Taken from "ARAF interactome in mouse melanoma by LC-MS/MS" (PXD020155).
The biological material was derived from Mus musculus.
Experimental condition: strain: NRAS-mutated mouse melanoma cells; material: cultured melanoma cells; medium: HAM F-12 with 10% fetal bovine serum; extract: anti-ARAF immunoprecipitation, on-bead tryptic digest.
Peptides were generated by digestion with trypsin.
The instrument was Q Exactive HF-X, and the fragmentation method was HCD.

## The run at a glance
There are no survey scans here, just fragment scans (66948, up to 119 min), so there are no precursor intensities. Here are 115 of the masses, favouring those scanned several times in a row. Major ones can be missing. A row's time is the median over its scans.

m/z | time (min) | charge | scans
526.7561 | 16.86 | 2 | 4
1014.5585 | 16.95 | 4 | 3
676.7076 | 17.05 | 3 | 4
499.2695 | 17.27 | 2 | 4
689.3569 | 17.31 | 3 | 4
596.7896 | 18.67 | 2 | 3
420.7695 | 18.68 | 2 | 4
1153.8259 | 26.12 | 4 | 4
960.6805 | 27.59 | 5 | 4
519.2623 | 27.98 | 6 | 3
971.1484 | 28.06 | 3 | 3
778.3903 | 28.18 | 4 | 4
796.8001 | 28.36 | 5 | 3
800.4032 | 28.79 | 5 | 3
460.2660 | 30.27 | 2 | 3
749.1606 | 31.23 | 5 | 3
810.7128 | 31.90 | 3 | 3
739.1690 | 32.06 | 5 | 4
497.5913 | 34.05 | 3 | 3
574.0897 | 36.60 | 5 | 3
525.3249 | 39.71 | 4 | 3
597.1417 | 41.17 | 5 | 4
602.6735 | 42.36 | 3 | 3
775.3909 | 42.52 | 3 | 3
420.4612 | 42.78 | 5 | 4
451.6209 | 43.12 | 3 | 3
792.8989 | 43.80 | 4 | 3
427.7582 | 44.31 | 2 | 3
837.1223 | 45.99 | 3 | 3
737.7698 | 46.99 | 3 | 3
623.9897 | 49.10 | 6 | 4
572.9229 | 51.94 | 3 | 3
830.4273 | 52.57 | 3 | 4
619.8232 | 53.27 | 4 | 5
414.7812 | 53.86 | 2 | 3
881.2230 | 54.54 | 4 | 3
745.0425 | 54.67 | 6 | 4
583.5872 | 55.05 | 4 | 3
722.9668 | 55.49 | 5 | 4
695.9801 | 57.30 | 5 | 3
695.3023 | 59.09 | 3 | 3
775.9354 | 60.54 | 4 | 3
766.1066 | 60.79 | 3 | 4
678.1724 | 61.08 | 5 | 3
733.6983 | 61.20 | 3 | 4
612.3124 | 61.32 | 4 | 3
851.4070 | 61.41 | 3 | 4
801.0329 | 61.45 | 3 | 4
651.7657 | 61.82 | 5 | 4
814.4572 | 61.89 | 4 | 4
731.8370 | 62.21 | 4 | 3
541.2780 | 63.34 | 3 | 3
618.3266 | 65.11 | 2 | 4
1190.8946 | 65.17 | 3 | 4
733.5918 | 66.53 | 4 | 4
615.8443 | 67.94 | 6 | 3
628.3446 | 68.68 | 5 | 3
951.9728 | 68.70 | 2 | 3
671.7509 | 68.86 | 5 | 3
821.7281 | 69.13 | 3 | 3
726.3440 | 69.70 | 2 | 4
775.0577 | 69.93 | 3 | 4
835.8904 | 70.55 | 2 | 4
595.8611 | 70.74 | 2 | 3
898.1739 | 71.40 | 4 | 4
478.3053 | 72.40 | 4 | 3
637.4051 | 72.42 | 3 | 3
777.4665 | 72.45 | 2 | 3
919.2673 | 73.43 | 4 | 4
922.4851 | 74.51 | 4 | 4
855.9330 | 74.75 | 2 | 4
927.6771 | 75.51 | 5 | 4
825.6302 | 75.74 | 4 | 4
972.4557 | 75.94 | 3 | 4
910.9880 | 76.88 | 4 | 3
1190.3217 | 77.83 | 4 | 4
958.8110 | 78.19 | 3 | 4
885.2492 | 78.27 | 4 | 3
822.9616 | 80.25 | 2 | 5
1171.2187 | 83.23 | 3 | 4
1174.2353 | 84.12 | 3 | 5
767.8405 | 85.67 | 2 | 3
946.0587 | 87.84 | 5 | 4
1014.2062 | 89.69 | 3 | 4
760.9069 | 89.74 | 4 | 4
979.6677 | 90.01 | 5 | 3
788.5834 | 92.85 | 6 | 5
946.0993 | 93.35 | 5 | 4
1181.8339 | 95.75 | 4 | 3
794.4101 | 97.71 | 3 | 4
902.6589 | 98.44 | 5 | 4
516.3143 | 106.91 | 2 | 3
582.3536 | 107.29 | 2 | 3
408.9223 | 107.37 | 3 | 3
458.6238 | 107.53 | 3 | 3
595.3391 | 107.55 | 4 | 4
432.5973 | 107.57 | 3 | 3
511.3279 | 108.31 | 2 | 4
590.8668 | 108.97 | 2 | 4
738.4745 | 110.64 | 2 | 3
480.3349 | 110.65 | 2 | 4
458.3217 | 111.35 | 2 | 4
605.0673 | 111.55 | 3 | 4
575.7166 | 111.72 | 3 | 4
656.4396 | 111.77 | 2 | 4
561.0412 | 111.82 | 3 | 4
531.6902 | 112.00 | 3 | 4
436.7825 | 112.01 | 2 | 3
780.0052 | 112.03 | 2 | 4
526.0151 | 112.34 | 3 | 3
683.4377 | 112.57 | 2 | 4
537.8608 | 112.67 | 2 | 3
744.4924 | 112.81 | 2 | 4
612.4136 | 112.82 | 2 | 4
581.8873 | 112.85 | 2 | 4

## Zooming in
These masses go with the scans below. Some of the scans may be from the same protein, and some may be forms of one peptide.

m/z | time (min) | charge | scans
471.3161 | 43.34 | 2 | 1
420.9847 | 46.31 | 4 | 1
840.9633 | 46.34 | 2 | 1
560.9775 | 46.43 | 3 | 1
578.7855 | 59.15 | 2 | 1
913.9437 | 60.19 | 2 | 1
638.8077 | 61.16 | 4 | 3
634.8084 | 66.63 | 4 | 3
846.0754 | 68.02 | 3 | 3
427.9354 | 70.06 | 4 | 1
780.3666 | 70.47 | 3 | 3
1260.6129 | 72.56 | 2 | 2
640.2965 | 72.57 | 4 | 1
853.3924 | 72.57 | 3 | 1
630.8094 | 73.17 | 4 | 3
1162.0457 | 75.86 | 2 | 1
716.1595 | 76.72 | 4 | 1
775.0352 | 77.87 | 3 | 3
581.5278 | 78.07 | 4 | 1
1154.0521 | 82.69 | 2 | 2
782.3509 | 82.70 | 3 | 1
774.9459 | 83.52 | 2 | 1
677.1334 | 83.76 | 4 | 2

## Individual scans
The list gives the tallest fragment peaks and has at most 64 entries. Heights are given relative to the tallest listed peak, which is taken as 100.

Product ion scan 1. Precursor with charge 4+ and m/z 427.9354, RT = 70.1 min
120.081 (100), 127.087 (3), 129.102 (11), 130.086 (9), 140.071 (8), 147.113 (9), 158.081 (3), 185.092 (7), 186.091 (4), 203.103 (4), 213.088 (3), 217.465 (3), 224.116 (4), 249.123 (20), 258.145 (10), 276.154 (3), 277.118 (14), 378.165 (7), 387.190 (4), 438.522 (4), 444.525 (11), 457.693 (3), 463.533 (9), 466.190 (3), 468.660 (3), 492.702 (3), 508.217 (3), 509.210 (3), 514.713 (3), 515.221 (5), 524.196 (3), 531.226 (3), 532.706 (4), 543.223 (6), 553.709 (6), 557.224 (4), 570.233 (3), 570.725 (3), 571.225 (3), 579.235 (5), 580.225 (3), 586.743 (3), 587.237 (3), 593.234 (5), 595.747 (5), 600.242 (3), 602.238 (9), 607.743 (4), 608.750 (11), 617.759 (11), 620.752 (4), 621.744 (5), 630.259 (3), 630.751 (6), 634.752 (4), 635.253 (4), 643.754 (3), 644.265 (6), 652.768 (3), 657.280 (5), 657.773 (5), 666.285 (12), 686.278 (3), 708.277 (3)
Assignments:
| m/z | ion |
|---|---|
| 147.11 | y1 |
| 276.15 | y2 |
| 532.71 | y8^2+ |
| 617.76 | y10^2+ |
| 666.29 | y11^2+ |
| 277.12 | b2 |
| 378.17 | b3 |
| 129.10 | y1-H2O |
| 130.09 | y1-NH3 |
| 258.15 | y2-H2O |
| 524.20 | y8-NH3^2+ |
| 608.75 | y10-H2O^2+ |
| 657.28 | y11-H2O^2+ |
| 657.77 | y11-NH3^2+ |
| 249.12 | a2 |
| 120.08 | Imm-F |
Top candidate: FETPGIMQFTNEEK with a calcium ion in place of two protons (+37.947 Da) (unlocalised) [low]
Protein: 2-oxoglutarate dehydrogenase complex component E1 (Ogdh, Q60597), if the peptide is right

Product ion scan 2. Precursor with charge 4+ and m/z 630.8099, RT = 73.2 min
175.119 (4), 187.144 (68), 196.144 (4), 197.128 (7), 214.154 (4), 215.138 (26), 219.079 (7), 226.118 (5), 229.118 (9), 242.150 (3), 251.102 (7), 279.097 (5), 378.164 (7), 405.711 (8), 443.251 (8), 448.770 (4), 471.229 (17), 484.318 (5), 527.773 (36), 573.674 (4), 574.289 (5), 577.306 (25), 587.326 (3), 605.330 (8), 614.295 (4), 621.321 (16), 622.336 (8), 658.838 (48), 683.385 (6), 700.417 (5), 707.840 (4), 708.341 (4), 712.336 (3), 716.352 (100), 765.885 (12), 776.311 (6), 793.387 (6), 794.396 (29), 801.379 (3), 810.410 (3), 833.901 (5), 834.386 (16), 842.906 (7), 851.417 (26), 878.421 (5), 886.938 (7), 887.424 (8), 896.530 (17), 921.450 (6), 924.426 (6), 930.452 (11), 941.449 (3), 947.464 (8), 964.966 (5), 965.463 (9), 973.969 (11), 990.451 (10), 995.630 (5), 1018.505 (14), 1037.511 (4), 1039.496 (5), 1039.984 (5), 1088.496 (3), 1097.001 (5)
Assignments:
| m/z | ion |
|---|---|
| 175.12 | y1 |
| 810.41 | y7 |
| 405.71 | y7^2+ |
| 941.45 | y8 |
| 471.23 | y8^2+ |
| 527.77 | y9^2+ |
| 577.31 | y10^2+ |
| 658.84 | y11^2+ |
| 716.35 | y12^2+ |
| 765.89 | y13^2+ |
| 794.40 | y14^2+ |
| 851.42 | y15^2+ |
| 886.94 | y16^2+ |
| 930.45 | y17^2+ |
| 973.97 | y18^2+ |
| 1039.50 | y19^2+ |
| 1097.00 | y20^2+ |
| 215.14 | b2 |
| 443.25 | b4 |
| 574.29 | b5 |
| 990.45 | b10 |
| 605.33 | y5-NH3 |
| 793.39 | y7-NH3 |
| 924.43 | y8-NH3 |
| 1037.51 | y9-NH3 |
| 707.84 | y12-NH3^2+ |
| 842.91 | y15-NH3^2+ |
| 878.42 | y16-NH3^2+ |
| 921.45 | y17-H2O^2+ |
| 964.97 | y18-H2O^2+ |
| 965.46 | y18-NH3^2+ |
| 1088.50 | y20-NH3^2+ |
| 197.13 | b2-H2O |
| 801.38 | b8-H2O |
| 187.14 | a2 |
| 219.08 | internal MS |
| 229.12 | internal ID |
| 251.10 | internal DY-CO |
| 279.10 | internal DY |
| 378.16 | internal VDY |
| 708.34 | y12-NH3^2+ 13C |
Top candidate: TIIDMSSANGVDYVIMGMPHRGR [high]
Protein: 2-oxoglutarate dehydrogenase complex component E1 (Ogdh, Q60597)

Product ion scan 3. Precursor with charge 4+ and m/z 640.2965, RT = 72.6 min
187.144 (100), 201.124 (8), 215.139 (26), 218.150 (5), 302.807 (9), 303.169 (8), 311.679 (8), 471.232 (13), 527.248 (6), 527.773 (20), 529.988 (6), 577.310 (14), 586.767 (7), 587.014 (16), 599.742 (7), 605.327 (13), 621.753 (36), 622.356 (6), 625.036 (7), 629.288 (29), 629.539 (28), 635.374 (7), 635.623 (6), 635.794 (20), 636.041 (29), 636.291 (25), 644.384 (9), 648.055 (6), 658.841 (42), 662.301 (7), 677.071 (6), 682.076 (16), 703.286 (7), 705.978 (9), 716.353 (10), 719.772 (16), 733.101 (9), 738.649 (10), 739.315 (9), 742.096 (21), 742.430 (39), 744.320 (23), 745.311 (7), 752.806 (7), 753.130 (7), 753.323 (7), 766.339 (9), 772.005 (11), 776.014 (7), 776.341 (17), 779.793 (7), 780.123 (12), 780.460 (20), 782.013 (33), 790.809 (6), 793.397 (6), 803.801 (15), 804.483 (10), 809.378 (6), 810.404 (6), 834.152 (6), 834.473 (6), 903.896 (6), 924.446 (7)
Assignments: no assignments
Top candidate: unidentified

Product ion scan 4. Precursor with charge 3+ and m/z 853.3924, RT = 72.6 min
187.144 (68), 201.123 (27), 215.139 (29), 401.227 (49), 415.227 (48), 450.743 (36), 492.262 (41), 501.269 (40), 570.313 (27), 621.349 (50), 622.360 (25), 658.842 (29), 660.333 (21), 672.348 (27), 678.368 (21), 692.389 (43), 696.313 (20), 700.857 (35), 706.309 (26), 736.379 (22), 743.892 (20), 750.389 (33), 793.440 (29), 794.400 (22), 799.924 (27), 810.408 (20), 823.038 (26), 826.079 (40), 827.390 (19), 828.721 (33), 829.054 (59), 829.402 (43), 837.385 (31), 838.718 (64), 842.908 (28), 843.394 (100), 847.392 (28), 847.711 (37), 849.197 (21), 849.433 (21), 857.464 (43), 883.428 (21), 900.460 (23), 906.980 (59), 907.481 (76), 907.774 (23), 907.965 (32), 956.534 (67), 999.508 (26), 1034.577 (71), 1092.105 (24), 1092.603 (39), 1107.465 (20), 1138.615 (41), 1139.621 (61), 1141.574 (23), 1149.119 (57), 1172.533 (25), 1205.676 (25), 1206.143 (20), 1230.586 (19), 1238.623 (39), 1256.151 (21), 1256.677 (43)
Assignments:
| m/z | ion |
|---|---|
| 622.36 | y5 |
| 810.41 | y7 |
| 658.84 | y11^2+ |
| 794.40 | y14^2+ |
| 1172.53 | y21^2+ |
| 215.14 | b2 |
| 736.38 | y6-NH3 |
| 842.91 | y15-NH3^2+ |
| 1107.47 | y20-NH3^2+ |
| 187.14 | a2 |
| 847.39 | prec-H2O^3+ |
| 847.71 | prec-NH3^3+ |
Top candidate: TIIDMSSANGVDYVIMGMPHRGR + a calcium ion in place of two protons (+37.947 Da) (site open) [low]
Protein: 2-oxoglutarate dehydrogenase complex component E1 (Ogdh, Q60597), if the peptide is right

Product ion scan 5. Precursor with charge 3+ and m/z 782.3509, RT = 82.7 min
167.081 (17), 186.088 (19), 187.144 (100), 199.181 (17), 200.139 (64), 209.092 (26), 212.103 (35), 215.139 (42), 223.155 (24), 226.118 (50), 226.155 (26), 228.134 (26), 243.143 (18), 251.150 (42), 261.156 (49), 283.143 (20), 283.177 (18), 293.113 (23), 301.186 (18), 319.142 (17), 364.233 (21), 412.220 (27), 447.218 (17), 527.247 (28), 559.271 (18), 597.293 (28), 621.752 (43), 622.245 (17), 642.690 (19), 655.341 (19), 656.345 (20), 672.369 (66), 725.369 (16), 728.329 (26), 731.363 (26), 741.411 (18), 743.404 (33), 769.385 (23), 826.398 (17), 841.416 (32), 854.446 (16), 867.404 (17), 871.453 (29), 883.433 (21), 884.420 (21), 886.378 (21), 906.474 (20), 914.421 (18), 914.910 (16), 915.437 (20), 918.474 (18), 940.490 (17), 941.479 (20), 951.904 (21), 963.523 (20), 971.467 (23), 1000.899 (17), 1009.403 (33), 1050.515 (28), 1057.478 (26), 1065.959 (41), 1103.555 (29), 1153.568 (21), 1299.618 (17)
Assignments:
| m/z | ion |
|---|---|
| 597.29 | y5 |
| 728.33 | y6 |
| 841.42 | y7 |
| 940.49 | y8 |
| 1103.56 | y9 |
| 886.38 | y16^2+ |
| 951.90 | y17^2+ |
| 1009.40 | y18^2+ |
| 1065.96 | y19^2+ |
| 215.14 | b2 |
| 1000.90 | y18-NH3^2+ |
| 915.44 | b9-H2O |
| 187.14 | a2 |
Top candidate: TIIDMSSANGVDYVIMGMPHR + a calcium ion in place of two protons (+37.947 Da) (site open) [low]
Protein: 2-oxoglutarate dehydrogenase complex component E1 (Ogdh, Q60597), if the peptide is right

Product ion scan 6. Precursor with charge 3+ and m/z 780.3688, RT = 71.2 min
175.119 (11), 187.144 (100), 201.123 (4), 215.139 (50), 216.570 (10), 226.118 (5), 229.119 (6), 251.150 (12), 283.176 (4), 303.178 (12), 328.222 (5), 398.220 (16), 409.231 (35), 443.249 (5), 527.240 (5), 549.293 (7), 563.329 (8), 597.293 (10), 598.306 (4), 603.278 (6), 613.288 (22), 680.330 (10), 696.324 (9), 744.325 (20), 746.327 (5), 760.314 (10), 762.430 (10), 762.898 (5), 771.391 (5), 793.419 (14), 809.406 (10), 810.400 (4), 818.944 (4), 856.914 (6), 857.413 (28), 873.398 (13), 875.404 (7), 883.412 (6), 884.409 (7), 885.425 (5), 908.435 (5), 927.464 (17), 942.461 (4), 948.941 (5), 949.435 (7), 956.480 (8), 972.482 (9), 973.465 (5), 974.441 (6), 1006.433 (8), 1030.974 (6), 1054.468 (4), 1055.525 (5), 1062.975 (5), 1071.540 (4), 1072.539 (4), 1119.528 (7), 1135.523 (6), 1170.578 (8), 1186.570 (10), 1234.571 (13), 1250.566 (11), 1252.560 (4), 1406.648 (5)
Compared with scan 2, this peptide measures about 181.13 Da lighter. The peaks in common include that scan's b2, b4 and y1.
Assignments:
| m/z | ion |
|---|---|
| 175.12 | y1 |
| 409.23 | y3 |
| 613.29 | y5 |
| 744.33 | y6 |
| 857.41 | y7 |
| 956.48 | y8 |
| 1119.53 | y9 |
| 1234.57 | y10 |
| 875.40 | y16^2+ |
| 1062.98 | y19^2+ |
| 215.14 | b2 |
| 328.22 | b3 |
| 443.25 | b4 |
| 949.44 | b9 |
| 549.29 | y5-CH4SO |
| 680.33 | y6-CH4SO |
| 793.42 | y7-CH4SO |
| 1170.58 | y10-CH4SO |
| 1030.97 | y19-CH4SO^2+ |
| 1054.47 | y19-NH3^2+ |
| 746.33 | b7-H2O |
| 771.39 | b8-CH4SO |
| 885.43 | b9-CH4SO |
| 187.14 | a2 |
| 201.12 | internal ID-CO |
| 229.12 | internal ID |
Top candidate: TIIDM(+15.99)SSANGVDYVIMGM(+15.99)PHR [medium]; or TIIDM(+15.99)SSANGVDYVIM(+15.99)GMPHR [very low]
Too few site-determining ions to place the modification firmly.
Protein: 2-oxoglutarate dehydrogenase complex component E1 (Ogdh, Q60597)

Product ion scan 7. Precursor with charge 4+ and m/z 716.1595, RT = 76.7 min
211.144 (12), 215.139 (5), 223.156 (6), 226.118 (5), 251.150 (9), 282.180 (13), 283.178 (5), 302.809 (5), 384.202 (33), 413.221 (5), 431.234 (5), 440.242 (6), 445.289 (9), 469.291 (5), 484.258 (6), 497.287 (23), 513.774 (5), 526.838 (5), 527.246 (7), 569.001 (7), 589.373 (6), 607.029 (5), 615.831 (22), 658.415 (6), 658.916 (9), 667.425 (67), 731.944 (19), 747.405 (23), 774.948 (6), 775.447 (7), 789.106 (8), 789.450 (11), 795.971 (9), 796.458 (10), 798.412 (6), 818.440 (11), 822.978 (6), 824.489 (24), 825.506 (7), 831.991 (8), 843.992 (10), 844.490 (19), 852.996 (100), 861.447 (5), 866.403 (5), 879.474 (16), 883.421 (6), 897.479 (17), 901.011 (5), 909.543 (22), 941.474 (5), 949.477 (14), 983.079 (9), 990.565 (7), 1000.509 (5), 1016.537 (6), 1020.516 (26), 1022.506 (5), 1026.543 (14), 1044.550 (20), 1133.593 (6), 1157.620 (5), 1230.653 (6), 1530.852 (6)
Assignments:
| m/z | ion |
|---|---|
| 526.84 | y8^2+ |
| 667.43 | y11^2+ |
| 445.29 | y11^3+ |
| 731.94 | y12^2+ |
| 795.97 | y13^2+ |
| 824.49 | y14^2+ |
| 853.00 | y15^2+ |
| 569.00 | y15^3+ |
| 909.54 | y16^2+ |
| 983.08 | y17^2+ |
| 789.11 | y21^3+ |
| 384.20 | b3 |
| 497.29 | b4 |
| 897.48 | b8 |
| 1044.55 | b9 |
| 1157.62 | b10 |
| 825.51 | y6-NH3 |
| 658.42 | y11-H2O^2+ |
| 658.92 | y11-NH3^2+ |
| 843.99 | y15-H2O^2+ |
| 844.49 | y15-NH3^2+ |
| 901.01 | y16-NH3^2+ |
| 879.47 | b8-H2O |
| 440.24 | b8-H2O^2+ |
| 1026.54 | b9-H2O |
| 513.77 | b9-H2O^2+ |
| 469.29 | a4 |
| 211.14 | internal LP |
| 223.16 | internal HL-CO |
| 251.15 | internal HL |
| 282.18 | internal PAL |
Top candidate: VFHLPTTTFIGGQEPALPLREIIRR [fairly high]
Protein: 2-oxoglutarate dehydrogenase complex component E1 (Ogdh, Q60597)

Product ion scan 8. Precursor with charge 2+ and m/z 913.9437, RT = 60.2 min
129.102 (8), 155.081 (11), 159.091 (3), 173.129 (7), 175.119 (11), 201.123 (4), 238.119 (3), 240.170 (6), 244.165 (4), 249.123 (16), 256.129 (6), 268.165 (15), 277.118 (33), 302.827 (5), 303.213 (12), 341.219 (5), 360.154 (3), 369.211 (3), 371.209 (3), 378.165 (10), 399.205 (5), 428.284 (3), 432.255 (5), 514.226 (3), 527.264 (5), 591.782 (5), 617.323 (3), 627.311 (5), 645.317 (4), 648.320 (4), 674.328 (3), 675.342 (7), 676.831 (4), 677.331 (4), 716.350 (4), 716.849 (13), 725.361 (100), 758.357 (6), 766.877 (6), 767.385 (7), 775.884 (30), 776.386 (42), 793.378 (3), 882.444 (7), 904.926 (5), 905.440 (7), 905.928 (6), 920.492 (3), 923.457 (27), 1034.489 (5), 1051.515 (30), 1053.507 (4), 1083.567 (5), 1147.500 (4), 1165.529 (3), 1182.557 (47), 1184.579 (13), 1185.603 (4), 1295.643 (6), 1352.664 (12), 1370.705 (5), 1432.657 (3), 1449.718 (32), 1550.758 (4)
Assignments:
| m/z | ion |
|---|---|
| 175.12 | y1 |
| 303.21 | y2 |
| 432.26 | y3 |
| 675.34 | y5 |
| 776.39 | y6 |
| 923.46 | y7 |
| 1051.52 | y8 |
| 1182.56 | y9 |
| 591.78 | y9^2+ |
| 1295.64 | y10 |
| 648.32 | y10^2+ |
| 1352.66 | y11 |
| 676.83 | y11^2+ |
| 1449.72 | y12 |
| 725.36 | y12^2+ |
| 1550.76 | y13 |
| 775.88 | y13^2+ |
| 277.12 | b2 |
| 378.17 | b3 |
| 645.32 | b6 |
| 1034.49 | y8-NH3 |
| 1165.53 | y9-NH3 |
| 716.35 | y12-H2O^2+ |
| 716.85 | y12-NH3^2+ |
| 766.88 | y13-H2O^2+ |
| 360.15 | b3-H2O |
| 514.23 | b5-H2O |
| 627.31 | b6-H2O |
| 758.36 | b7-H2O |
| 249.12 | a2 |
| 904.93 | prec-H2O^2+ |
| 155.08 | internal PG |
| 238.12 | internal TPG-H2O |
| 256.13 | internal TPG |
| 268.17 | internal PGI |
| 369.21 | internal TPGI |
| 399.21 | internal PGIM |
| 527.26 | internal PGIMQ |
| 674.33 | internal PGIMQF |
| 677.33 | y11^2+ 13C |
| 767.39 | y13-H2O^2+ 13C |
Top candidate: FETPGIMQFTNEEKR [high]
Protein: 2-oxoglutarate dehydrogenase complex component E1 (Ogdh, Q60597)

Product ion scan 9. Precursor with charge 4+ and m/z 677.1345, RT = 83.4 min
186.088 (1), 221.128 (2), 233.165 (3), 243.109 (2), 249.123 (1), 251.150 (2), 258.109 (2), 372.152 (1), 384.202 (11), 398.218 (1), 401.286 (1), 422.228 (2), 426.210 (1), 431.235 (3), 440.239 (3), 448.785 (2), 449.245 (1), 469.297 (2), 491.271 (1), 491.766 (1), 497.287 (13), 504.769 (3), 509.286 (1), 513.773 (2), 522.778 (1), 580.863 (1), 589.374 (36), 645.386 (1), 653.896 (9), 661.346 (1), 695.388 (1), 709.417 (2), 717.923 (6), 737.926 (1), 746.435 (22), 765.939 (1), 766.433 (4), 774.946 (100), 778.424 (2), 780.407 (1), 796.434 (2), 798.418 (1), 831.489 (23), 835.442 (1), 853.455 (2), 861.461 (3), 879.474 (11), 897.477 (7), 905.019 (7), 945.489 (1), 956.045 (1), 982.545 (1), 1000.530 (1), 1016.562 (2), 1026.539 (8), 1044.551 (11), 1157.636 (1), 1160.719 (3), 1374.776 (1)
Relative to scan 7, the neutral mass is about 156.10 Da lighter. Recurring here: scan 7's b3, b4, b8, b9 and b10. Shifted by that mass, divided by the ion's charge: scan 7's y8^2+ to 448.79 (y7^2+ here), y11^2+ to 589.37 (y10^2+ here), y12^2+ to 653.90 (y11^2+ here), y13^2+ to 717.92 (y12^2+ here), y14^2+ to 746.44 (y13^2+ here).
Assignments:
| m/z | ion |
|---|---|
| 401.29 | y3 |
| 448.79 | y7^2+ |
| 589.37 | y10^2+ |
| 653.90 | y11^2+ |
| 717.92 | y12^2+ |
| 746.44 | y13^2+ |
| 774.95 | y14^2+ |
| 831.49 | y15^2+ |
| 905.02 | y16^2+ |
| 384.20 | b3 |
| 497.29 | b4 |
| 695.39 | b6 |
| 796.43 | b7 |
| 897.48 | b8 |
| 449.25 | b8^2+ |
| 1044.55 | b9 |
| 522.78 | b9^2+ |
| 1157.64 | b10 |
| 1160.72 | y10-NH3 |
| 580.86 | y10-NH3^2+ |
| 645.39 | y11-NH3^2+ |
| 709.42 | y12-NH3^2+ |
| 737.93 | y13-NH3^2+ |
| 765.94 | y14-H2O^2+ |
| 766.43 | y14-NH3^2+ |
| 778.42 | b7-H2O |
| 879.47 | b8-H2O |
| 440.24 | b8-H2O^2+ |
| 1026.54 | b9-H2O |
| 513.77 | b9-H2O^2+ |
| 945.49 | b18-NH3^2+ |
| 1016.56 | a9 |
| 186.09 | internal GQ |
| 221.13 | internal TF-CO |
| 243.11 | internal GGQ |
| 249.12 | internal TF |
| 251.15 | internal HL |
| 258.11 | internal QE |
| 372.15 | internal GGQE |
| 398.22 | internal FHL |
Top candidate: VFHLPTTTFIGGQEPALPLREIIR [high]
Protein: 2-oxoglutarate dehydrogenase complex component E1 (Ogdh, Q60597)

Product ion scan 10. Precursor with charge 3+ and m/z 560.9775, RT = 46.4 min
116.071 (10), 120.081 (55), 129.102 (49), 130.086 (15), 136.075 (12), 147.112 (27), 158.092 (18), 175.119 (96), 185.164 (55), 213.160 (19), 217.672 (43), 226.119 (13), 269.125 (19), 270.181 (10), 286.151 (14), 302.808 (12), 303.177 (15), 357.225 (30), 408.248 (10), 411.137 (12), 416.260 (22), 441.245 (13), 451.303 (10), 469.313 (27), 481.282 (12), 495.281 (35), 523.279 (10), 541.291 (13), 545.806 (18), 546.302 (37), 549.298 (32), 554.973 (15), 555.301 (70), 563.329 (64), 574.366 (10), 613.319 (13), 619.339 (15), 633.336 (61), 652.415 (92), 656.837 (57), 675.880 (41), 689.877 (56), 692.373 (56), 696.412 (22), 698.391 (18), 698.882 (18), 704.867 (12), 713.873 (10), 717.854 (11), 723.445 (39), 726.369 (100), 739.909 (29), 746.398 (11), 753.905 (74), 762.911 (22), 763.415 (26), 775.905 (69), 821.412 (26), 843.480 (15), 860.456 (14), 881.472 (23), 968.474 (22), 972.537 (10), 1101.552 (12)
Assignments:
| m/z | ion |
|---|---|
| 175.12 | y1 |
| 303.18 | y2 |
| 416.26 | y3 |
| 563.33 | y4 |
| 692.37 | y5 |
| 821.41 | y6 |
| 968.47 | y7 |
| 613.32 | y9^2+ |
| 656.84 | y10^2+ |
| 523.28 | y12^3+ |
| 213.16 | b2 |
| 357.23 | b6^2+ |
| 495.28 | b8^2+ |
| 633.34 | b10^2+ |
| 689.88 | b11^2+ |
| 753.91 | b12^2+ |
| 158.09 | y1-NH3 |
| 286.15 | y2-NH3 |
| 546.30 | y4-NH3 |
| 726.37 | y11-NH3^2+ |
| 775.91 | y12-NH3^2+ |
| 696.41 | b6-NH3 |
| 843.48 | b7-NH3 |
| 185.16 | a2 |
| 554.97 | prec-H2O^3+ |
| 555.30 | prec-NH3^3+ |
| 120.08 | Imm-F |
Top candidate: LVRSTRFEEFLQR [high]
Protein: 2-oxoglutarate dehydrogenase complex component E1 (Ogdh, Q60597)

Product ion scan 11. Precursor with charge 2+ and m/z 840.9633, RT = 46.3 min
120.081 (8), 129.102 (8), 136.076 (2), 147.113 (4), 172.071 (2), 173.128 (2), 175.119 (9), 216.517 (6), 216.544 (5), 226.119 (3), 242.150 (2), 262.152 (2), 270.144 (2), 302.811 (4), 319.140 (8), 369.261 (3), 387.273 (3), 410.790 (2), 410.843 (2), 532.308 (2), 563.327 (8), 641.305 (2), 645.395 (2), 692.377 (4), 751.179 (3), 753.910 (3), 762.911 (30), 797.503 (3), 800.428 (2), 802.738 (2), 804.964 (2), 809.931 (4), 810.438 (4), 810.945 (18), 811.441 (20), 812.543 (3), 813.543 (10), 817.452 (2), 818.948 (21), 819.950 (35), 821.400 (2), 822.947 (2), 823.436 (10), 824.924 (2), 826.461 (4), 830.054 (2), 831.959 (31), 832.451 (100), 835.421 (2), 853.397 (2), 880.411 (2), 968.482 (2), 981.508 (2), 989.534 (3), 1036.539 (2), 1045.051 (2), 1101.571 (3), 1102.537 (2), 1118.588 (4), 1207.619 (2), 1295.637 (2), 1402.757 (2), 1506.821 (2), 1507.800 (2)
Same neutral mass as scan 10, at another charge and at about the same time. Recurring here: scan 10's b12^2+, y1, y4, y5, y6 and y7.
Assignments:
| m/z | ion |
|---|---|
| 175.12 | y1 |
| 563.33 | y4 |
| 692.38 | y5 |
| 821.40 | y6 |
| 968.48 | y7 |
| 369.26 | b3 |
| 989.53 | b8 |
| 1118.59 | b9 |
| 1506.82 | b12 |
| 753.91 | b12^2+ |
| 1207.62 | y9-H2O |
| 1295.64 | y10-NH3 |
| 1101.57 | b9-NH3 |
| 831.96 | prec-H2O^2+ |
| 832.45 | prec-NH3^2+ |
| 242.15 | internal LQ |
| 120.08 | Imm-F |
Top candidate: LVRSTRFEEFLQR [high]
Protein: 2-oxoglutarate dehydrogenase complex component E1 (Ogdh, Q60597)

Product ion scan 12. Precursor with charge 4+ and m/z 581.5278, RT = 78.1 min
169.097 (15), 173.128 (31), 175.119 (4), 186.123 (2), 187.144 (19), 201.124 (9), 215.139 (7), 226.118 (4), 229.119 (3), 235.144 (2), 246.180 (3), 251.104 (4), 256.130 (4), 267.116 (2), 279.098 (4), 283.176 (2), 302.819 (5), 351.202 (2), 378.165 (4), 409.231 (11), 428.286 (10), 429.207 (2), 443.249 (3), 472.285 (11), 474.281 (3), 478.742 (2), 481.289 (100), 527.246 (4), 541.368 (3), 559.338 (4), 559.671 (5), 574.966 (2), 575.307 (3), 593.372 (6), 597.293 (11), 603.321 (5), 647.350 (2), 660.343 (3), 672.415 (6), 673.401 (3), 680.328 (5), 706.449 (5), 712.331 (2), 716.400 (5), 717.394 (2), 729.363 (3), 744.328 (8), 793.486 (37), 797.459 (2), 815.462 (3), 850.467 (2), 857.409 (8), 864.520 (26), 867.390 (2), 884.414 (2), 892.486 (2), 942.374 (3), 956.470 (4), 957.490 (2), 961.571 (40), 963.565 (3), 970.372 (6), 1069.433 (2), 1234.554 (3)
Relative to scan 2, the neutral mass is about 197.13 Da lighter. Shared peaks include that scan's b2, b4 and y1. Shifted by that mass, divided by the ion's charge: that scan's y8 to 744.33 (y6 here), y9^2+ to 429.21 (y7^2+ here), y10^2+ to 478.74 (y8^2+ here).
Assignments:
| m/z | ion |
|---|---|
| 175.12 | y1 |
| 409.23 | y3 |
| 597.29 | y5 |
| 744.33 | y6 |
| 857.41 | y7 |
| 429.21 | y7^2+ |
| 956.47 | y8 |
| 478.74 | y8^2+ |
| 1234.55 | y10 |
| 215.14 | b2 |
| 443.25 | b4 |
| 680.33 | y6-CH4SO |
| 892.49 | y8-CH4SO |
| 187.14 | a2 |
Top candidate: TIIDMSSANGVDYVIM(+15.99)GMPHR [fairly high]
Protein: 2-oxoglutarate dehydrogenase complex component E1 (Ogdh, Q60597)

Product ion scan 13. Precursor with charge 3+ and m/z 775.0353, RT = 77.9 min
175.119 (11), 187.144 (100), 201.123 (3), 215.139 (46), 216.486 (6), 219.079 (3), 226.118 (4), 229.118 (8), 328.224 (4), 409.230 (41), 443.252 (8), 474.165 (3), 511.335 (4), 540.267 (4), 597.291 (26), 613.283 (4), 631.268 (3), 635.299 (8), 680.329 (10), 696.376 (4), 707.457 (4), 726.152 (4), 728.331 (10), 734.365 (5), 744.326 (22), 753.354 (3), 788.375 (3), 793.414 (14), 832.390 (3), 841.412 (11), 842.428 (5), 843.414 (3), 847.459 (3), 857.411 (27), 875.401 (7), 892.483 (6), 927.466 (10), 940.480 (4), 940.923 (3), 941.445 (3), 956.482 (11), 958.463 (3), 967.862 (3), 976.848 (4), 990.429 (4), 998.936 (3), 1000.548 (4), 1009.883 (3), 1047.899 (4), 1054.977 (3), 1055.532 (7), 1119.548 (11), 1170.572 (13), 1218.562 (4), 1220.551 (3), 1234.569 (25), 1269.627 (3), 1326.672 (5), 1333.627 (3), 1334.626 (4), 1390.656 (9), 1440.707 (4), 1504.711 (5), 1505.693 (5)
Same neutral mass as scan 12, at another charge and at about the same time. Recurring here: scan 12's b4, y1, y3, y5, y6, y7, y8 and y10.
Assignments:
| m/z | ion |
|---|---|
| 175.12 | y1 |
| 409.23 | y3 |
| 540.27 | y4 |
| 597.29 | y5 |
| 744.33 | y6 |
| 857.41 | y7 |
| 956.48 | y8 |
| 1119.55 | y9 |
| 1234.57 | y10 |
| 1333.63 | y11 |
| 1390.66 | y12 |
| 1504.71 | y13 |
| 788.38 | y14^2+ |
| 875.40 | y16^2+ |
| 940.92 | y17^2+ |
| 1054.98 | y19^2+ |
| 215.14 | b2 |
| 328.22 | b3 |
| 443.25 | b4 |
| 680.33 | y6-CH4SO |
| 793.41 | y7-CH4SO |
| 892.48 | y8-CH4SO |
| 1170.57 | y10-CH4SO |
| 1440.71 | y13-CH4SO |
| 187.14 | a2 |
| 201.12 | internal ID-CO |
| 219.08 | internal MS |
| 229.12 | internal ID |
| 1334.63 | y11 13C |
Top candidate: TIIDMSSANGVDYVIM(+15.99)GMPHR [fairly high]
Protein: 2-oxoglutarate dehydrogenase complex component E1 (Ogdh, Q60597)

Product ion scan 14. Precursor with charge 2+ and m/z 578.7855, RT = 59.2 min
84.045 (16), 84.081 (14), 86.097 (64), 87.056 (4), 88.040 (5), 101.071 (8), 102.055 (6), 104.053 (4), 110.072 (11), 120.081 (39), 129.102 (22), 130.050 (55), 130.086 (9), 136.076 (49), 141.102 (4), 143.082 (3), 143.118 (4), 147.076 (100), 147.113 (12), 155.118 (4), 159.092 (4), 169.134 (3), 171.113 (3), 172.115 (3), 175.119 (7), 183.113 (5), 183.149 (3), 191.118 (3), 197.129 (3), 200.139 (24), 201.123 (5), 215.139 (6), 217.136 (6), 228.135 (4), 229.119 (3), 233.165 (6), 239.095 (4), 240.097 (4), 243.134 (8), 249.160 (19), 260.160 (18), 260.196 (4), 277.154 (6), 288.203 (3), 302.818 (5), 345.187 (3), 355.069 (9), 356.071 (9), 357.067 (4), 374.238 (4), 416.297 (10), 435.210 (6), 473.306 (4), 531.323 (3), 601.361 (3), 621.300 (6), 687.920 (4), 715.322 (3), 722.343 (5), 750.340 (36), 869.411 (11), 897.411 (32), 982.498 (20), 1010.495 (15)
Assignments:
| m/z | ion |
|---|---|
| 147.08 | y1 |
| 260.16 | y2 |
| 345.19 | b3 |
| 621.30 | b5 |
| 750.34 | b6 |
| 897.41 | b7 |
| 1010.50 | b8 |
| 130.05 | y1-NH3 |
| 243.13 | y2-NH3 |
| 722.34 | a6 |
| 869.41 | a7 |
| 982.50 | a8 |
| 84.05 | Imm-E-H2O |
| 86.10 | Imm-L/I |
| 101.07 | Imm-Q |
| 102.06 | Imm-E |
| 120.08 | Imm-F |
Top candidate: STRFEEFLQ [high]
Protein: 2-oxoglutarate dehydrogenase complex component E1 (Ogdh, Q60597)

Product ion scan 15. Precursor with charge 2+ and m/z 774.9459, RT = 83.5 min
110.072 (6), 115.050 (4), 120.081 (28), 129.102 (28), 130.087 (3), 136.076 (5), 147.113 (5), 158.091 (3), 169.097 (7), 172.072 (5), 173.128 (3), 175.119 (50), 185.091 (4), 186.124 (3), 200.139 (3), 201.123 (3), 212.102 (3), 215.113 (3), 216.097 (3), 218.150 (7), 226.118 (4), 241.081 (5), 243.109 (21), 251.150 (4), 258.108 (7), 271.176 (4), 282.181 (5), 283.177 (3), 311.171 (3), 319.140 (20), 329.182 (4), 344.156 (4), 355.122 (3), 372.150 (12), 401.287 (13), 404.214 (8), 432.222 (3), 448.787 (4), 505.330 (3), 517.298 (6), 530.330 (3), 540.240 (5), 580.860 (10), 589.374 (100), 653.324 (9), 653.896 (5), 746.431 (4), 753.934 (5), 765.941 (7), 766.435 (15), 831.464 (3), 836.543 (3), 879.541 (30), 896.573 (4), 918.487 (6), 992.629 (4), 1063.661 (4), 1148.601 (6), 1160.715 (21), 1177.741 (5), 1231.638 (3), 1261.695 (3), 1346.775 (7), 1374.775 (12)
Against scan 9, the neutral mass is about 1156.63 Da lighter. Shared peaks include that scan's y3, y7^2+, y10^2+, y11^2+ and y13^2+.
Assignments:
| m/z | ion |
|---|---|
| 175.12 | y1 |
| 401.29 | y3 |
| 530.33 | y4 |
| 896.57 | y7 |
| 448.79 | y7^2+ |
| 505.33 | y8^2+ |
| 1177.74 | y10 |
| 589.37 | y10^2+ |
| 653.90 | y11^2+ |
| 746.43 | y13^2+ |
| 115.05 | b2 |
| 243.11 | b3 |
| 372.15 | b4 |
| 540.24 | b6 |
| 653.32 | b7 |
| 1148.60 | b11 |
| 1261.70 | b12 |
| 1374.78 | b13 |
| 158.09 | y1-NH3 |
| 271.18 | y2-NH3 |
| 879.54 | y7-NH3 |
| 992.63 | y8-NH3 |
| 1063.66 | y9-NH3 |
| 1160.72 | y10-NH3 |
| 580.86 | y10-NH3^2+ |
| 355.12 | b4-NH3 |
| 215.11 | a3 |
| 344.16 | a4 |
| 1346.78 | a13 |
| 765.94 | prec-H2O^2+ |
| 766.44 | prec-NH3^2+ |
| 169.10 | internal PA |
| 258.11 | internal QE |
| 282.18 | internal PAL |
Top candidate: GGQEPALPLREIIR [high]
Protein: 2-oxoglutarate dehydrogenase complex component E1 (Ogdh, Q60597)

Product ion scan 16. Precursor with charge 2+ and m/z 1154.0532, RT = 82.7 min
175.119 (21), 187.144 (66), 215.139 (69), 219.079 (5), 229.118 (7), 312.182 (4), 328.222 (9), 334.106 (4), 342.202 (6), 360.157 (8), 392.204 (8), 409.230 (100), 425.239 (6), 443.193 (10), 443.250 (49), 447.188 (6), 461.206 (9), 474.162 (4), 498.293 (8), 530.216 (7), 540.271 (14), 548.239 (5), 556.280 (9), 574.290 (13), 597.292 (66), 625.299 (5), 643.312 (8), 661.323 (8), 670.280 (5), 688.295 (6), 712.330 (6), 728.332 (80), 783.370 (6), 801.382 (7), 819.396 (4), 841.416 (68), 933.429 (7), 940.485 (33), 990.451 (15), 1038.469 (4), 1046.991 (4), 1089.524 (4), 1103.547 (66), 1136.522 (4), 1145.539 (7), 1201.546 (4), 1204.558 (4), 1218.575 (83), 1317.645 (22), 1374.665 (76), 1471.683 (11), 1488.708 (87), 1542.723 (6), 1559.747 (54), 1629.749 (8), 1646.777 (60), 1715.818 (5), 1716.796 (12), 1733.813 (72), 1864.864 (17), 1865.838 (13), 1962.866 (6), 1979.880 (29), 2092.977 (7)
Against scan 12, this peptide measures about 15.99 Da lighter. Shared peaks include that scan's b2, b4, y1, y3 and y5. Moved by the same mass: scan 12's y6 to 728.33, y7 to 841.42, y8 to 940.49, y10 to 1218.58.
Assignments:
| m/z | ion |
|---|---|
| 175.12 | y1 |
| 312.18 | y2 |
| 409.23 | y3 |
| 540.27 | y4 |
| 597.29 | y5 |
| 728.33 | y6 |
| 841.42 | y7 |
| 940.49 | y8 |
| 1103.55 | y9 |
| 1218.58 | y10 |
| 1317.65 | y11 |
| 1374.67 | y12 |
| 1488.71 | y13 |
| 1559.75 | y14 |
| 1646.78 | y15 |
| 1733.81 | y16 |
| 1864.86 | y17 |
| 1979.88 | y18 |
| 2092.98 | y19 |
| 1046.99 | y19^2+ |
| 215.14 | b2 |
| 328.22 | b3 |
| 443.25 | b4 |
| 574.29 | b5 |
| 661.32 | b6 |
| 819.40 | b8 |
| 933.43 | b9 |
| 990.45 | b10 |
| 1089.52 | b11 |
| 1204.56 | b12 |
| 392.20 | y3-NH3 |
| 1201.55 | y10-NH3 |
| 1471.68 | y13-NH3 |
| 1542.72 | y14-NH3 |
| 1629.75 | y15-NH3 |
| 1716.80 | y16-NH3 |
| 1962.87 | y18-NH3 |
| 1038.47 | y19-NH3^2+ |
| 425.24 | b4-H2O |
| 556.28 | b5-H2O |
| 643.31 | b6-H2O |
| 801.38 | b8-H2O |
| 187.14 | a2 |
| 1145.54 | prec-NH3^2+ |
| 219.08 | internal MS |
| 229.12 | internal ID |
| 334.11 | internal DMS |
| 342.20 | internal IID |
| 360.16 | internal IDM |
| 447.19 | internal IDMS |
Top candidate: TIIDMSSANGVDYVIMGMPHR [high]
Protein: 2-oxoglutarate dehydrogenase complex component E1 (Ogdh, Q60597)

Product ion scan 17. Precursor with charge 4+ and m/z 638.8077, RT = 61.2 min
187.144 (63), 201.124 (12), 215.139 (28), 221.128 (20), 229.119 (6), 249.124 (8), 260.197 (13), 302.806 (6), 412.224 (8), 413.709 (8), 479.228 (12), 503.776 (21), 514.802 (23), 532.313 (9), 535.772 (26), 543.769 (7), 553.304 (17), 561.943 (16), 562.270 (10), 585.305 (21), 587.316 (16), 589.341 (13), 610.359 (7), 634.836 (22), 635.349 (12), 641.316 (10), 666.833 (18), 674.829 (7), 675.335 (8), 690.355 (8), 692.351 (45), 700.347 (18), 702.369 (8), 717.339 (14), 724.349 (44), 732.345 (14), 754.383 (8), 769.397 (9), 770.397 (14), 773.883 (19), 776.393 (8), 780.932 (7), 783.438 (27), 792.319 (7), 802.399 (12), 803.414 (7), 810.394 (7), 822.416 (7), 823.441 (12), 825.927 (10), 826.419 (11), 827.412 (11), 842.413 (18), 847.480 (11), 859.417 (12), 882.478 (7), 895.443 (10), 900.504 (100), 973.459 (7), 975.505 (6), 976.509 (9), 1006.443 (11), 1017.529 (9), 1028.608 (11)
Relative to scan 13, this peptide measures about 229.12 Da heavier. Recurring here: that scan's b2. Shifted by that mass: scan 13's y4 to 769.40 (y6 here), y5 to 826.42 (y7 here).
Assignments:
| m/z | ion |
|---|---|
| 769.40 | y6 |
| 826.42 | y7 |
| 413.71 | y7^2+ |
| 479.23 | y8^2+ |
| 535.77 | y9^2+ |
| 585.31 | y10^2+ |
| 666.83 | y11^2+ |
| 724.35 | y12^2+ |
| 773.88 | y13^2+ |
| 802.40 | y14^2+ |
| 859.42 | y15^2+ |
| 215.14 | b2 |
| 1006.44 | b10 |
| 503.78 | y9-CH4SO^2+ |
| 553.30 | y10-CH4SO^2+ |
| 634.84 | y11-CH4SO^2+ |
| 692.35 | y12-CH4SO^2+ |
| 770.40 | y14-CH4SO^2+ |
| 827.41 | y15-CH4SO^2+ |
| 973.46 | y18-NH3^2+ |
| 700.35 | b7-CH4SO |
| 187.14 | a2 |
Top candidate: TIIDM(+15.99)SSANGVDYVIMGM(+15.99)PHRGR [fairly high]; or TIIDM(+15.99)SSANGVDYVIM(+15.99)GMPHRGR [very low]
Too few site-determining ions to place the modification firmly.
Protein: 2-oxoglutarate dehydrogenase complex component E1 (Ogdh, Q60597)

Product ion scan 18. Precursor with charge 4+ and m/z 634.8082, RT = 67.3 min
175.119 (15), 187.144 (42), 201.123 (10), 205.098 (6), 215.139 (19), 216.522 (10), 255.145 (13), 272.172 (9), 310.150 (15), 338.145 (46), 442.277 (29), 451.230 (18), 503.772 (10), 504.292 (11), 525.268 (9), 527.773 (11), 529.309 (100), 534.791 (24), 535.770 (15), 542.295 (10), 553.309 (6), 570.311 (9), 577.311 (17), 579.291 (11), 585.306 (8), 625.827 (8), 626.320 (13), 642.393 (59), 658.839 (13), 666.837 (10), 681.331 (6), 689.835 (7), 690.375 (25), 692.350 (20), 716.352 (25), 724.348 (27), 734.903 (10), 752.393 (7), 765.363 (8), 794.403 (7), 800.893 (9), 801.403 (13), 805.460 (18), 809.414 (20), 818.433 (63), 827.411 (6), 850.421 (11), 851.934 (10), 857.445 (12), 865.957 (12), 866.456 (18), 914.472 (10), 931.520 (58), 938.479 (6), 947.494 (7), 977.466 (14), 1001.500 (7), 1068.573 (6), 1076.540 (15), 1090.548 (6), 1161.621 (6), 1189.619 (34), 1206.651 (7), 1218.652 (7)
Against scan 17, the neutral mass is about 16.00 Da lighter. Recurring here: that scan's b2. Moved by the same mass, divided by the ion's charge: that scan's y9^2+ to 527.77, y10^2+ to 577.31, y11^2+ to 658.84, y12^2+ to 716.35, y14^2+ to 794.40.
Assignments:
| m/z | ion |
|---|---|
| 175.12 | y1 |
| 527.77 | y9^2+ |
| 577.31 | y10^2+ |
| 658.84 | y11^2+ |
| 716.35 | y12^2+ |
| 794.40 | y14^2+ |
| 215.14 | b2 |
| 187.14 | a2 |
Top candidate: TIIDM(+15.99)SSANGVDYVIMGMPHRGR [medium]; or TIIDMSSANGVDYVIM(+15.99)GMPHRGR [very low]; or TIIDMSSANGVDYVIMGM(+15.99)PHRGR [very low]
Too few site-determining ions to place the modification firmly.
Protein: 2-oxoglutarate dehydrogenase complex component E1 (Ogdh, Q60597)

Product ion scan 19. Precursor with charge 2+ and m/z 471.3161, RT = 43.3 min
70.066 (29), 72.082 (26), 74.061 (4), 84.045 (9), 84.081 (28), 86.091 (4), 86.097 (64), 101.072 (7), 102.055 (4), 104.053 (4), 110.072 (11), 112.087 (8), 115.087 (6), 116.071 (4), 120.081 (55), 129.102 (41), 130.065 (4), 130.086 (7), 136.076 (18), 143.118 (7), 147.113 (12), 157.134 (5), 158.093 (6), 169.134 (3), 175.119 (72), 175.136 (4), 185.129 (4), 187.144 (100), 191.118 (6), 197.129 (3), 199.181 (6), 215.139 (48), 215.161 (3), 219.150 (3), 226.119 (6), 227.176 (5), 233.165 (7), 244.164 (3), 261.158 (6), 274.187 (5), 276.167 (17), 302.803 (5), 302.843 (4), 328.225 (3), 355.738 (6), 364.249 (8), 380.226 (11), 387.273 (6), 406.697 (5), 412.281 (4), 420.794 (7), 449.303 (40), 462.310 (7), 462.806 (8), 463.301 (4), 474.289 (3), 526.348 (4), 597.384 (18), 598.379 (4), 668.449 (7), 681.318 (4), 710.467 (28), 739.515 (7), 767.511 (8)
Assignments:
| m/z | ion |
|---|---|
| 175.12 | y1 |
| 274.19 | y2 |
| 387.27 | y3 |
| 364.25 | y6^2+ |
| 420.79 | y7^2+ |
| 215.14 | b2 |
| 328.23 | b3 |
| 668.45 | b6 |
| 767.51 | b7 |
| 158.09 | y1-NH3 |
| 526.35 | y4-NH3 |
| 597.38 | y5-NH3 |
| 710.47 | y6-NH3 |
| 355.74 | y6-NH3^2+ |
| 412.28 | y7-NH3^2+ |
| 197.13 | b2-H2O |
| 74.06 | a1 |
| 187.14 | a2 |
| 739.52 | a7 |
| 462.31 | prec-H2O^2+ |
| 462.81 | prec-NH3^2+ |
| 157.13 | internal LA-CO |
| 185.13 | internal LA |
| 199.18 | internal LL-CO |
| 227.18 | internal LL |
| 72.08 | Imm-V |
| 86.10 | Imm-L/I |
| 112.09 | Imm-R-NH3 |
Top candidate: TLLARLVR [high]
Protein: 2-oxoglutarate dehydrogenase complex component E1 (Ogdh, Q60597)

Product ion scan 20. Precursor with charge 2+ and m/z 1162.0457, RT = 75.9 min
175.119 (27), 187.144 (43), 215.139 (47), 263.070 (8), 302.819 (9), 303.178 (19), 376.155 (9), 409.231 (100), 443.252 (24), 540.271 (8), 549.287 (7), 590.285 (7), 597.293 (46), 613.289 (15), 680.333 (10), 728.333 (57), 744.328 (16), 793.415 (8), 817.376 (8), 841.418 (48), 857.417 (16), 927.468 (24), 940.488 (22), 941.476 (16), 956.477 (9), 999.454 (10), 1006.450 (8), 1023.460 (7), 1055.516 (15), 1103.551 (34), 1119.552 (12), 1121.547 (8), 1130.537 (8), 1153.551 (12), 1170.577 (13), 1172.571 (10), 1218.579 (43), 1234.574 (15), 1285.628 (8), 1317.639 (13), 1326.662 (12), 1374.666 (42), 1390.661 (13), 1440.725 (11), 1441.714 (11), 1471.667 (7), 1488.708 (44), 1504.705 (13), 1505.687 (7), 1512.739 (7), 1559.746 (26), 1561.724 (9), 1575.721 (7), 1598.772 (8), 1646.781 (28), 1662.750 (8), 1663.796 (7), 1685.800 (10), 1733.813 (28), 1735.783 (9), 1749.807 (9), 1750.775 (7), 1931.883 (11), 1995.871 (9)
Same neutral mass as scan 12, in a different charge state, but 2 min earlier. A modification may sit on another residue here, which would move the fragments between the two sites. Shared peaks include scan 12's b2, b4, y1, y3 and y5.
Assignments:
| m/z | ion |
|---|---|
| 175.12 | y1 |
| 409.23 | y3 |
| 540.27 | y4 |
| 597.29 | y5 |
| 728.33 | y6 |
| 841.42 | y7 |
| 940.49 | y8 |
| 1103.55 | y9 |
| 1218.58 | y10 |
| 1317.64 | y11 |
| 1374.67 | y12 |
| 1488.71 | y13 |
| 1559.75 | y14 |
| 1646.78 | y15 |
| 1733.81 | y16 |
| 1995.87 | y18 |
| 215.14 | b2 |
| 443.25 | b4 |
| 590.29 | b5 |
| 1006.45 | b10 |
| 1931.88 | y18-CH4SO |
| 817.38 | b8-H2O |
| 187.14 | a2 |
| 263.07 | internal DM(+15.99) |
| 376.16 | internal IDM(+15.99) |
Top candidate: TIIDM(+15.99)SSANGVDYVIMGMPHR [high]
Protein: 2-oxoglutarate dehydrogenase complex component E1 (Ogdh, Q60597)

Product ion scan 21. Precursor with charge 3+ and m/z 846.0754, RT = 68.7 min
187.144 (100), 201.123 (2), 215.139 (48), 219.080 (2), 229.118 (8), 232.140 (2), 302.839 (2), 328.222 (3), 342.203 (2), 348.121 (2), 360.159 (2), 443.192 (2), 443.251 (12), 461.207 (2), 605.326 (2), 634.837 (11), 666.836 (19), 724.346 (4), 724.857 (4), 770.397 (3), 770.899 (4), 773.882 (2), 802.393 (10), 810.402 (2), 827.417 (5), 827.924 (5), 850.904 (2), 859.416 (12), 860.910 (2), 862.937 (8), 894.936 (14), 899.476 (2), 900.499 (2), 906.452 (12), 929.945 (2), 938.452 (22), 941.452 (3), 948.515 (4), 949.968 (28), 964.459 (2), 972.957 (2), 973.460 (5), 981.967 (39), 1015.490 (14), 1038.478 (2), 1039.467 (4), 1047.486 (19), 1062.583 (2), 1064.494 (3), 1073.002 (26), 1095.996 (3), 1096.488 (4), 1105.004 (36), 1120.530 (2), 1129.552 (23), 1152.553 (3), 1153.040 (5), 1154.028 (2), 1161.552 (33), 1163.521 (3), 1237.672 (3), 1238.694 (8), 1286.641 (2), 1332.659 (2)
Against scan 17, this peptide measures about 16.00 Da lighter. Shared peaks include that scan's b2, y11^2+, y12^2+, y13^2+, y14^2+ and y15^2+.
Assignments:
| m/z | ion |
|---|---|
| 232.14 | y2 |
| 1332.66 | y11 |
| 666.84 | y11^2+ |
| 724.35 | y12^2+ |
| 773.88 | y13^2+ |
| 802.39 | y14^2+ |
| 859.42 | y15^2+ |
| 894.94 | y16^2+ |
| 938.45 | y17^2+ |
| 981.97 | y18^2+ |
| 1047.49 | y19^2+ |
| 1105.00 | y20^2+ |
| 1161.55 | y21^2+ |
| 215.14 | b2 |
| 328.22 | b3 |
| 443.25 | b4 |
| 1153.04 | b21^2+ |
| 605.33 | y5-NH3 |
| 634.84 | y11-CH4SO^2+ |
| 770.40 | y14-CH4SO^2+ |
| 827.42 | y15-CH4SO^2+ |
| 850.90 | y15-NH3^2+ |
| 862.94 | y16-CH4SO^2+ |
| 906.45 | y17-CH4SO^2+ |
| 929.95 | y17-NH3^2+ |
| 949.97 | y18-CH4SO^2+ |
| 972.96 | y18-H2O^2+ |
| 973.46 | y18-NH3^2+ |
| 1015.49 | y19-CH4SO^2+ |
| 1038.48 | y19-H2O^2+ |
| 1073.00 | y20-CH4SO^2+ |
| 1096.00 | y20-H2O^2+ |
| 1096.49 | y20-NH3^2+ |
| 187.14 | a2 |
| 201.12 | internal ID-CO |
| 219.08 | internal MS |
| 229.12 | internal ID |
| 342.20 | internal IID |
| 360.16 | internal IDM |
| 770.90 | y14-CH4SO^2+ 13C |
| 827.92 | y15-CH4SO^2+ 13C |
Top candidate: TIIDMSSANGVDYVIM(+15.99)GMPHRGR [medium]; or TIIDMSSANGVDYVIMGM(+15.99)PHRGR [very low]
Too few site-determining ions to place the modification firmly.
Protein: 2-oxoglutarate dehydrogenase complex component E1 (Ogdh, Q60597)

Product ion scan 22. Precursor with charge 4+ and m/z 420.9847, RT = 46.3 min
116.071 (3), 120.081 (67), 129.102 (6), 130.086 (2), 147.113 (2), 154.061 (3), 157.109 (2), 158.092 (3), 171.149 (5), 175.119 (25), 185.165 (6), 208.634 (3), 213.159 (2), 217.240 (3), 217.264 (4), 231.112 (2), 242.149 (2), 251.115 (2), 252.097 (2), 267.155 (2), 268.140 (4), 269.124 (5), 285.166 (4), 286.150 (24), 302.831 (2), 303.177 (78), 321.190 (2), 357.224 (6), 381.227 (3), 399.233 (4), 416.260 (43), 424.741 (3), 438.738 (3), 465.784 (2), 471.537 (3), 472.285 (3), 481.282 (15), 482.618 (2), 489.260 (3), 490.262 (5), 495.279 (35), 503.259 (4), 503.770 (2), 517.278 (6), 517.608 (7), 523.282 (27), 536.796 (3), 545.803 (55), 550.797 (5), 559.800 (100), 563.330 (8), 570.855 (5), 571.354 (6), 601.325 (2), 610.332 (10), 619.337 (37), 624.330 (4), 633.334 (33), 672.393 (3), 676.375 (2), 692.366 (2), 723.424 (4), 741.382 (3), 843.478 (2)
Same neutral mass as scan 10, in a different charge state and at about the same time. Shared peaks include that scan's b8^2+, b10^2+, y1, y2, y3, y4, y5 and y12^3+.
Assignments:
| m/z | ion |
|---|---|
| 175.12 | y1 |
| 303.18 | y2 |
| 416.26 | y3 |
| 208.63 | y3^2+ |
| 563.33 | y4 |
| 692.37 | y5 |
| 490.26 | y11^3+ |
| 523.28 | y12^3+ |
| 213.16 | b2 |
| 357.22 | b6^2+ |
| 495.28 | b8^2+ |
| 559.80 | b9^2+ |
| 633.33 | b10^2+ |
| 157.11 | y1-H2O |
| 158.09 | y1-NH3 |
| 285.17 | y2-H2O |
| 286.15 | y2-NH3 |
| 399.23 | y3-NH3 |
| 843.48 | b7-NH3 |
| 550.80 | b9-H2O^2+ |
| 624.33 | b10-H2O^2+ |
| 185.17 | a2 |
| 242.15 | internal LQ |
| 120.08 | Imm-F |
Top candidate: LVRSTRFEEFLQR [high]
Protein: 2-oxoglutarate dehydrogenase complex component E1 (Ogdh, Q60597)

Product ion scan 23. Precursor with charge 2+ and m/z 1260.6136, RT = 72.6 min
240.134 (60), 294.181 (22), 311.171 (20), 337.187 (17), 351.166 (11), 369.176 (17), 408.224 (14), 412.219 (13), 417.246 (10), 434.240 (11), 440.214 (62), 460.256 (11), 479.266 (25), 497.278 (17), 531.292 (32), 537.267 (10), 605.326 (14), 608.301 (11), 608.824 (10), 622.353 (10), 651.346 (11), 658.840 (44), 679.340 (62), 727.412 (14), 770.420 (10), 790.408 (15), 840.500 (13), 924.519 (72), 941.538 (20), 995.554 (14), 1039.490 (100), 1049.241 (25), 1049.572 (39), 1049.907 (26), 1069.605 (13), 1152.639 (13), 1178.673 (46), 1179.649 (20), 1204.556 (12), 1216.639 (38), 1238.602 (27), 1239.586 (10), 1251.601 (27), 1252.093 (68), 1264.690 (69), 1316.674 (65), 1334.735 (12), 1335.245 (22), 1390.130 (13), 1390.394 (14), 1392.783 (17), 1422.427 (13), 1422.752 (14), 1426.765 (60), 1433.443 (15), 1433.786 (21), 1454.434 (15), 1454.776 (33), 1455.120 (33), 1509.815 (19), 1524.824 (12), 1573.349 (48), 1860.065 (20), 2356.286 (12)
Compared with scan 16, this peptide measures about 213.12 Da heavier. The peaks in common include scan 16's b12. Moved by the same mass: scan 16's y3 to 622.35 (y5 here), y9 to 1316.67 (y11 here).
Assignments:
| m/z | ion |
|---|---|
| 622.35 | y5 |
| 1316.67 | y11 |
| 658.84 | y11^2+ |
| 1039.49 | y19^2+ |
| 1204.56 | b12 |
| 605.33 | y5-NH3 |
| 1251.60 | prec-H2O^2+ |
| 1252.09 | prec-NH3^2+ |
Top candidate: TIIDMSSANGVDYVIMGMPHRGR [low]
Protein: 2-oxoglutarate dehydrogenase complex component E1 (Ogdh, Q60597), if the peptide is right

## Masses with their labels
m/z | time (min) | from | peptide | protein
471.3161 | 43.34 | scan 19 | TLLARLVR | Ogdh
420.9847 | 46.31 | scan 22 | LVRSTRFEEFLQR | Ogdh
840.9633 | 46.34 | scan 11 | LVRSTRFEEFLQR | Ogdh
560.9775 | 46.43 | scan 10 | LVRSTRFEEFLQR | Ogdh
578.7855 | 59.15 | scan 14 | STRFEEFLQ | Ogdh
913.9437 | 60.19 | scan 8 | FETPGIMQFTNEEKR | Ogdh
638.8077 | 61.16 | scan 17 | TIIDM(+15.99)SSANGVDYVIMGM(+15.99)PHRGR (site uncertain) | Ogdh
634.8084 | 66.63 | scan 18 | TIIDM(+15.99)SSANGVDYVIMGMPHRGR (site uncertain) | Ogdh
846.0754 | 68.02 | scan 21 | TIIDMSSANGVDYVIM(+15.99)GMPHRGR (site uncertain) | Ogdh
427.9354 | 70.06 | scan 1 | FETPGIMQFTNEEK with a calcium ion in place of two protons (+37.947 Da) (unlocalised) (only a guess) | Ogdh, if the peptide is right
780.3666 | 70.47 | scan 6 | TIIDM(+15.99)SSANGVDYVIMGM(+15.99)PHR (site uncertain) | Ogdh
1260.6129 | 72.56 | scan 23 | TIIDMSSANGVDYVIMGMPHRGR (uncertain) | Ogdh, if the peptide is right
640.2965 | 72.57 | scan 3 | unknown | -
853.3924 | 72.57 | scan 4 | TIIDMSSANGVDYVIMGMPHRGR with a calcium ion in place of two protons (+37.947 Da) (unlocalised) (only a guess) | Ogdh, if the peptide is right
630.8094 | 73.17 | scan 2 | TIIDMSSANGVDYVIMGMPHRGR | Ogdh
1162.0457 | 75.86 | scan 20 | TIIDM(+15.99)SSANGVDYVIMGMPHR | Ogdh
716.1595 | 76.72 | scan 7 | VFHLPTTTFIGGQEPALPLREIIRR | Ogdh
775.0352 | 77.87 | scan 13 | TIIDMSSANGVDYVIM(+15.99)GMPHR | Ogdh
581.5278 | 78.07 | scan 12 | TIIDMSSANGVDYVIM(+15.99)GMPHR | Ogdh
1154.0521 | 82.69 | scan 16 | TIIDMSSANGVDYVIMGMPHR | Ogdh
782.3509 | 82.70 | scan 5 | TIIDMSSANGVDYVIMGMPHR with a calcium ion in place of two protons (+37.947 Da); the site is not settled (only a guess) | Ogdh, if the peptide is right
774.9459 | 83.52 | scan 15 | GGQEPALPLREIIR | Ogdh
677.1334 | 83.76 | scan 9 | VFHLPTTTFIGGQEPALPLREIIR | Ogdh

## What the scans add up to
- Scans 2, 6, 7, 8, 9, 10, 11, 12, 13, 14, 15, 16, 17, 18, 19, 20, 21 and 22: 9 peptides of 2-oxoglutarate dehydrogenase complex component E1 (Ogdh, Q60597). These scans cover residues 185-209, 238-270 and 292-314 of its 1023 residues. Scans 1, 4, 5 and 23 may belong here too.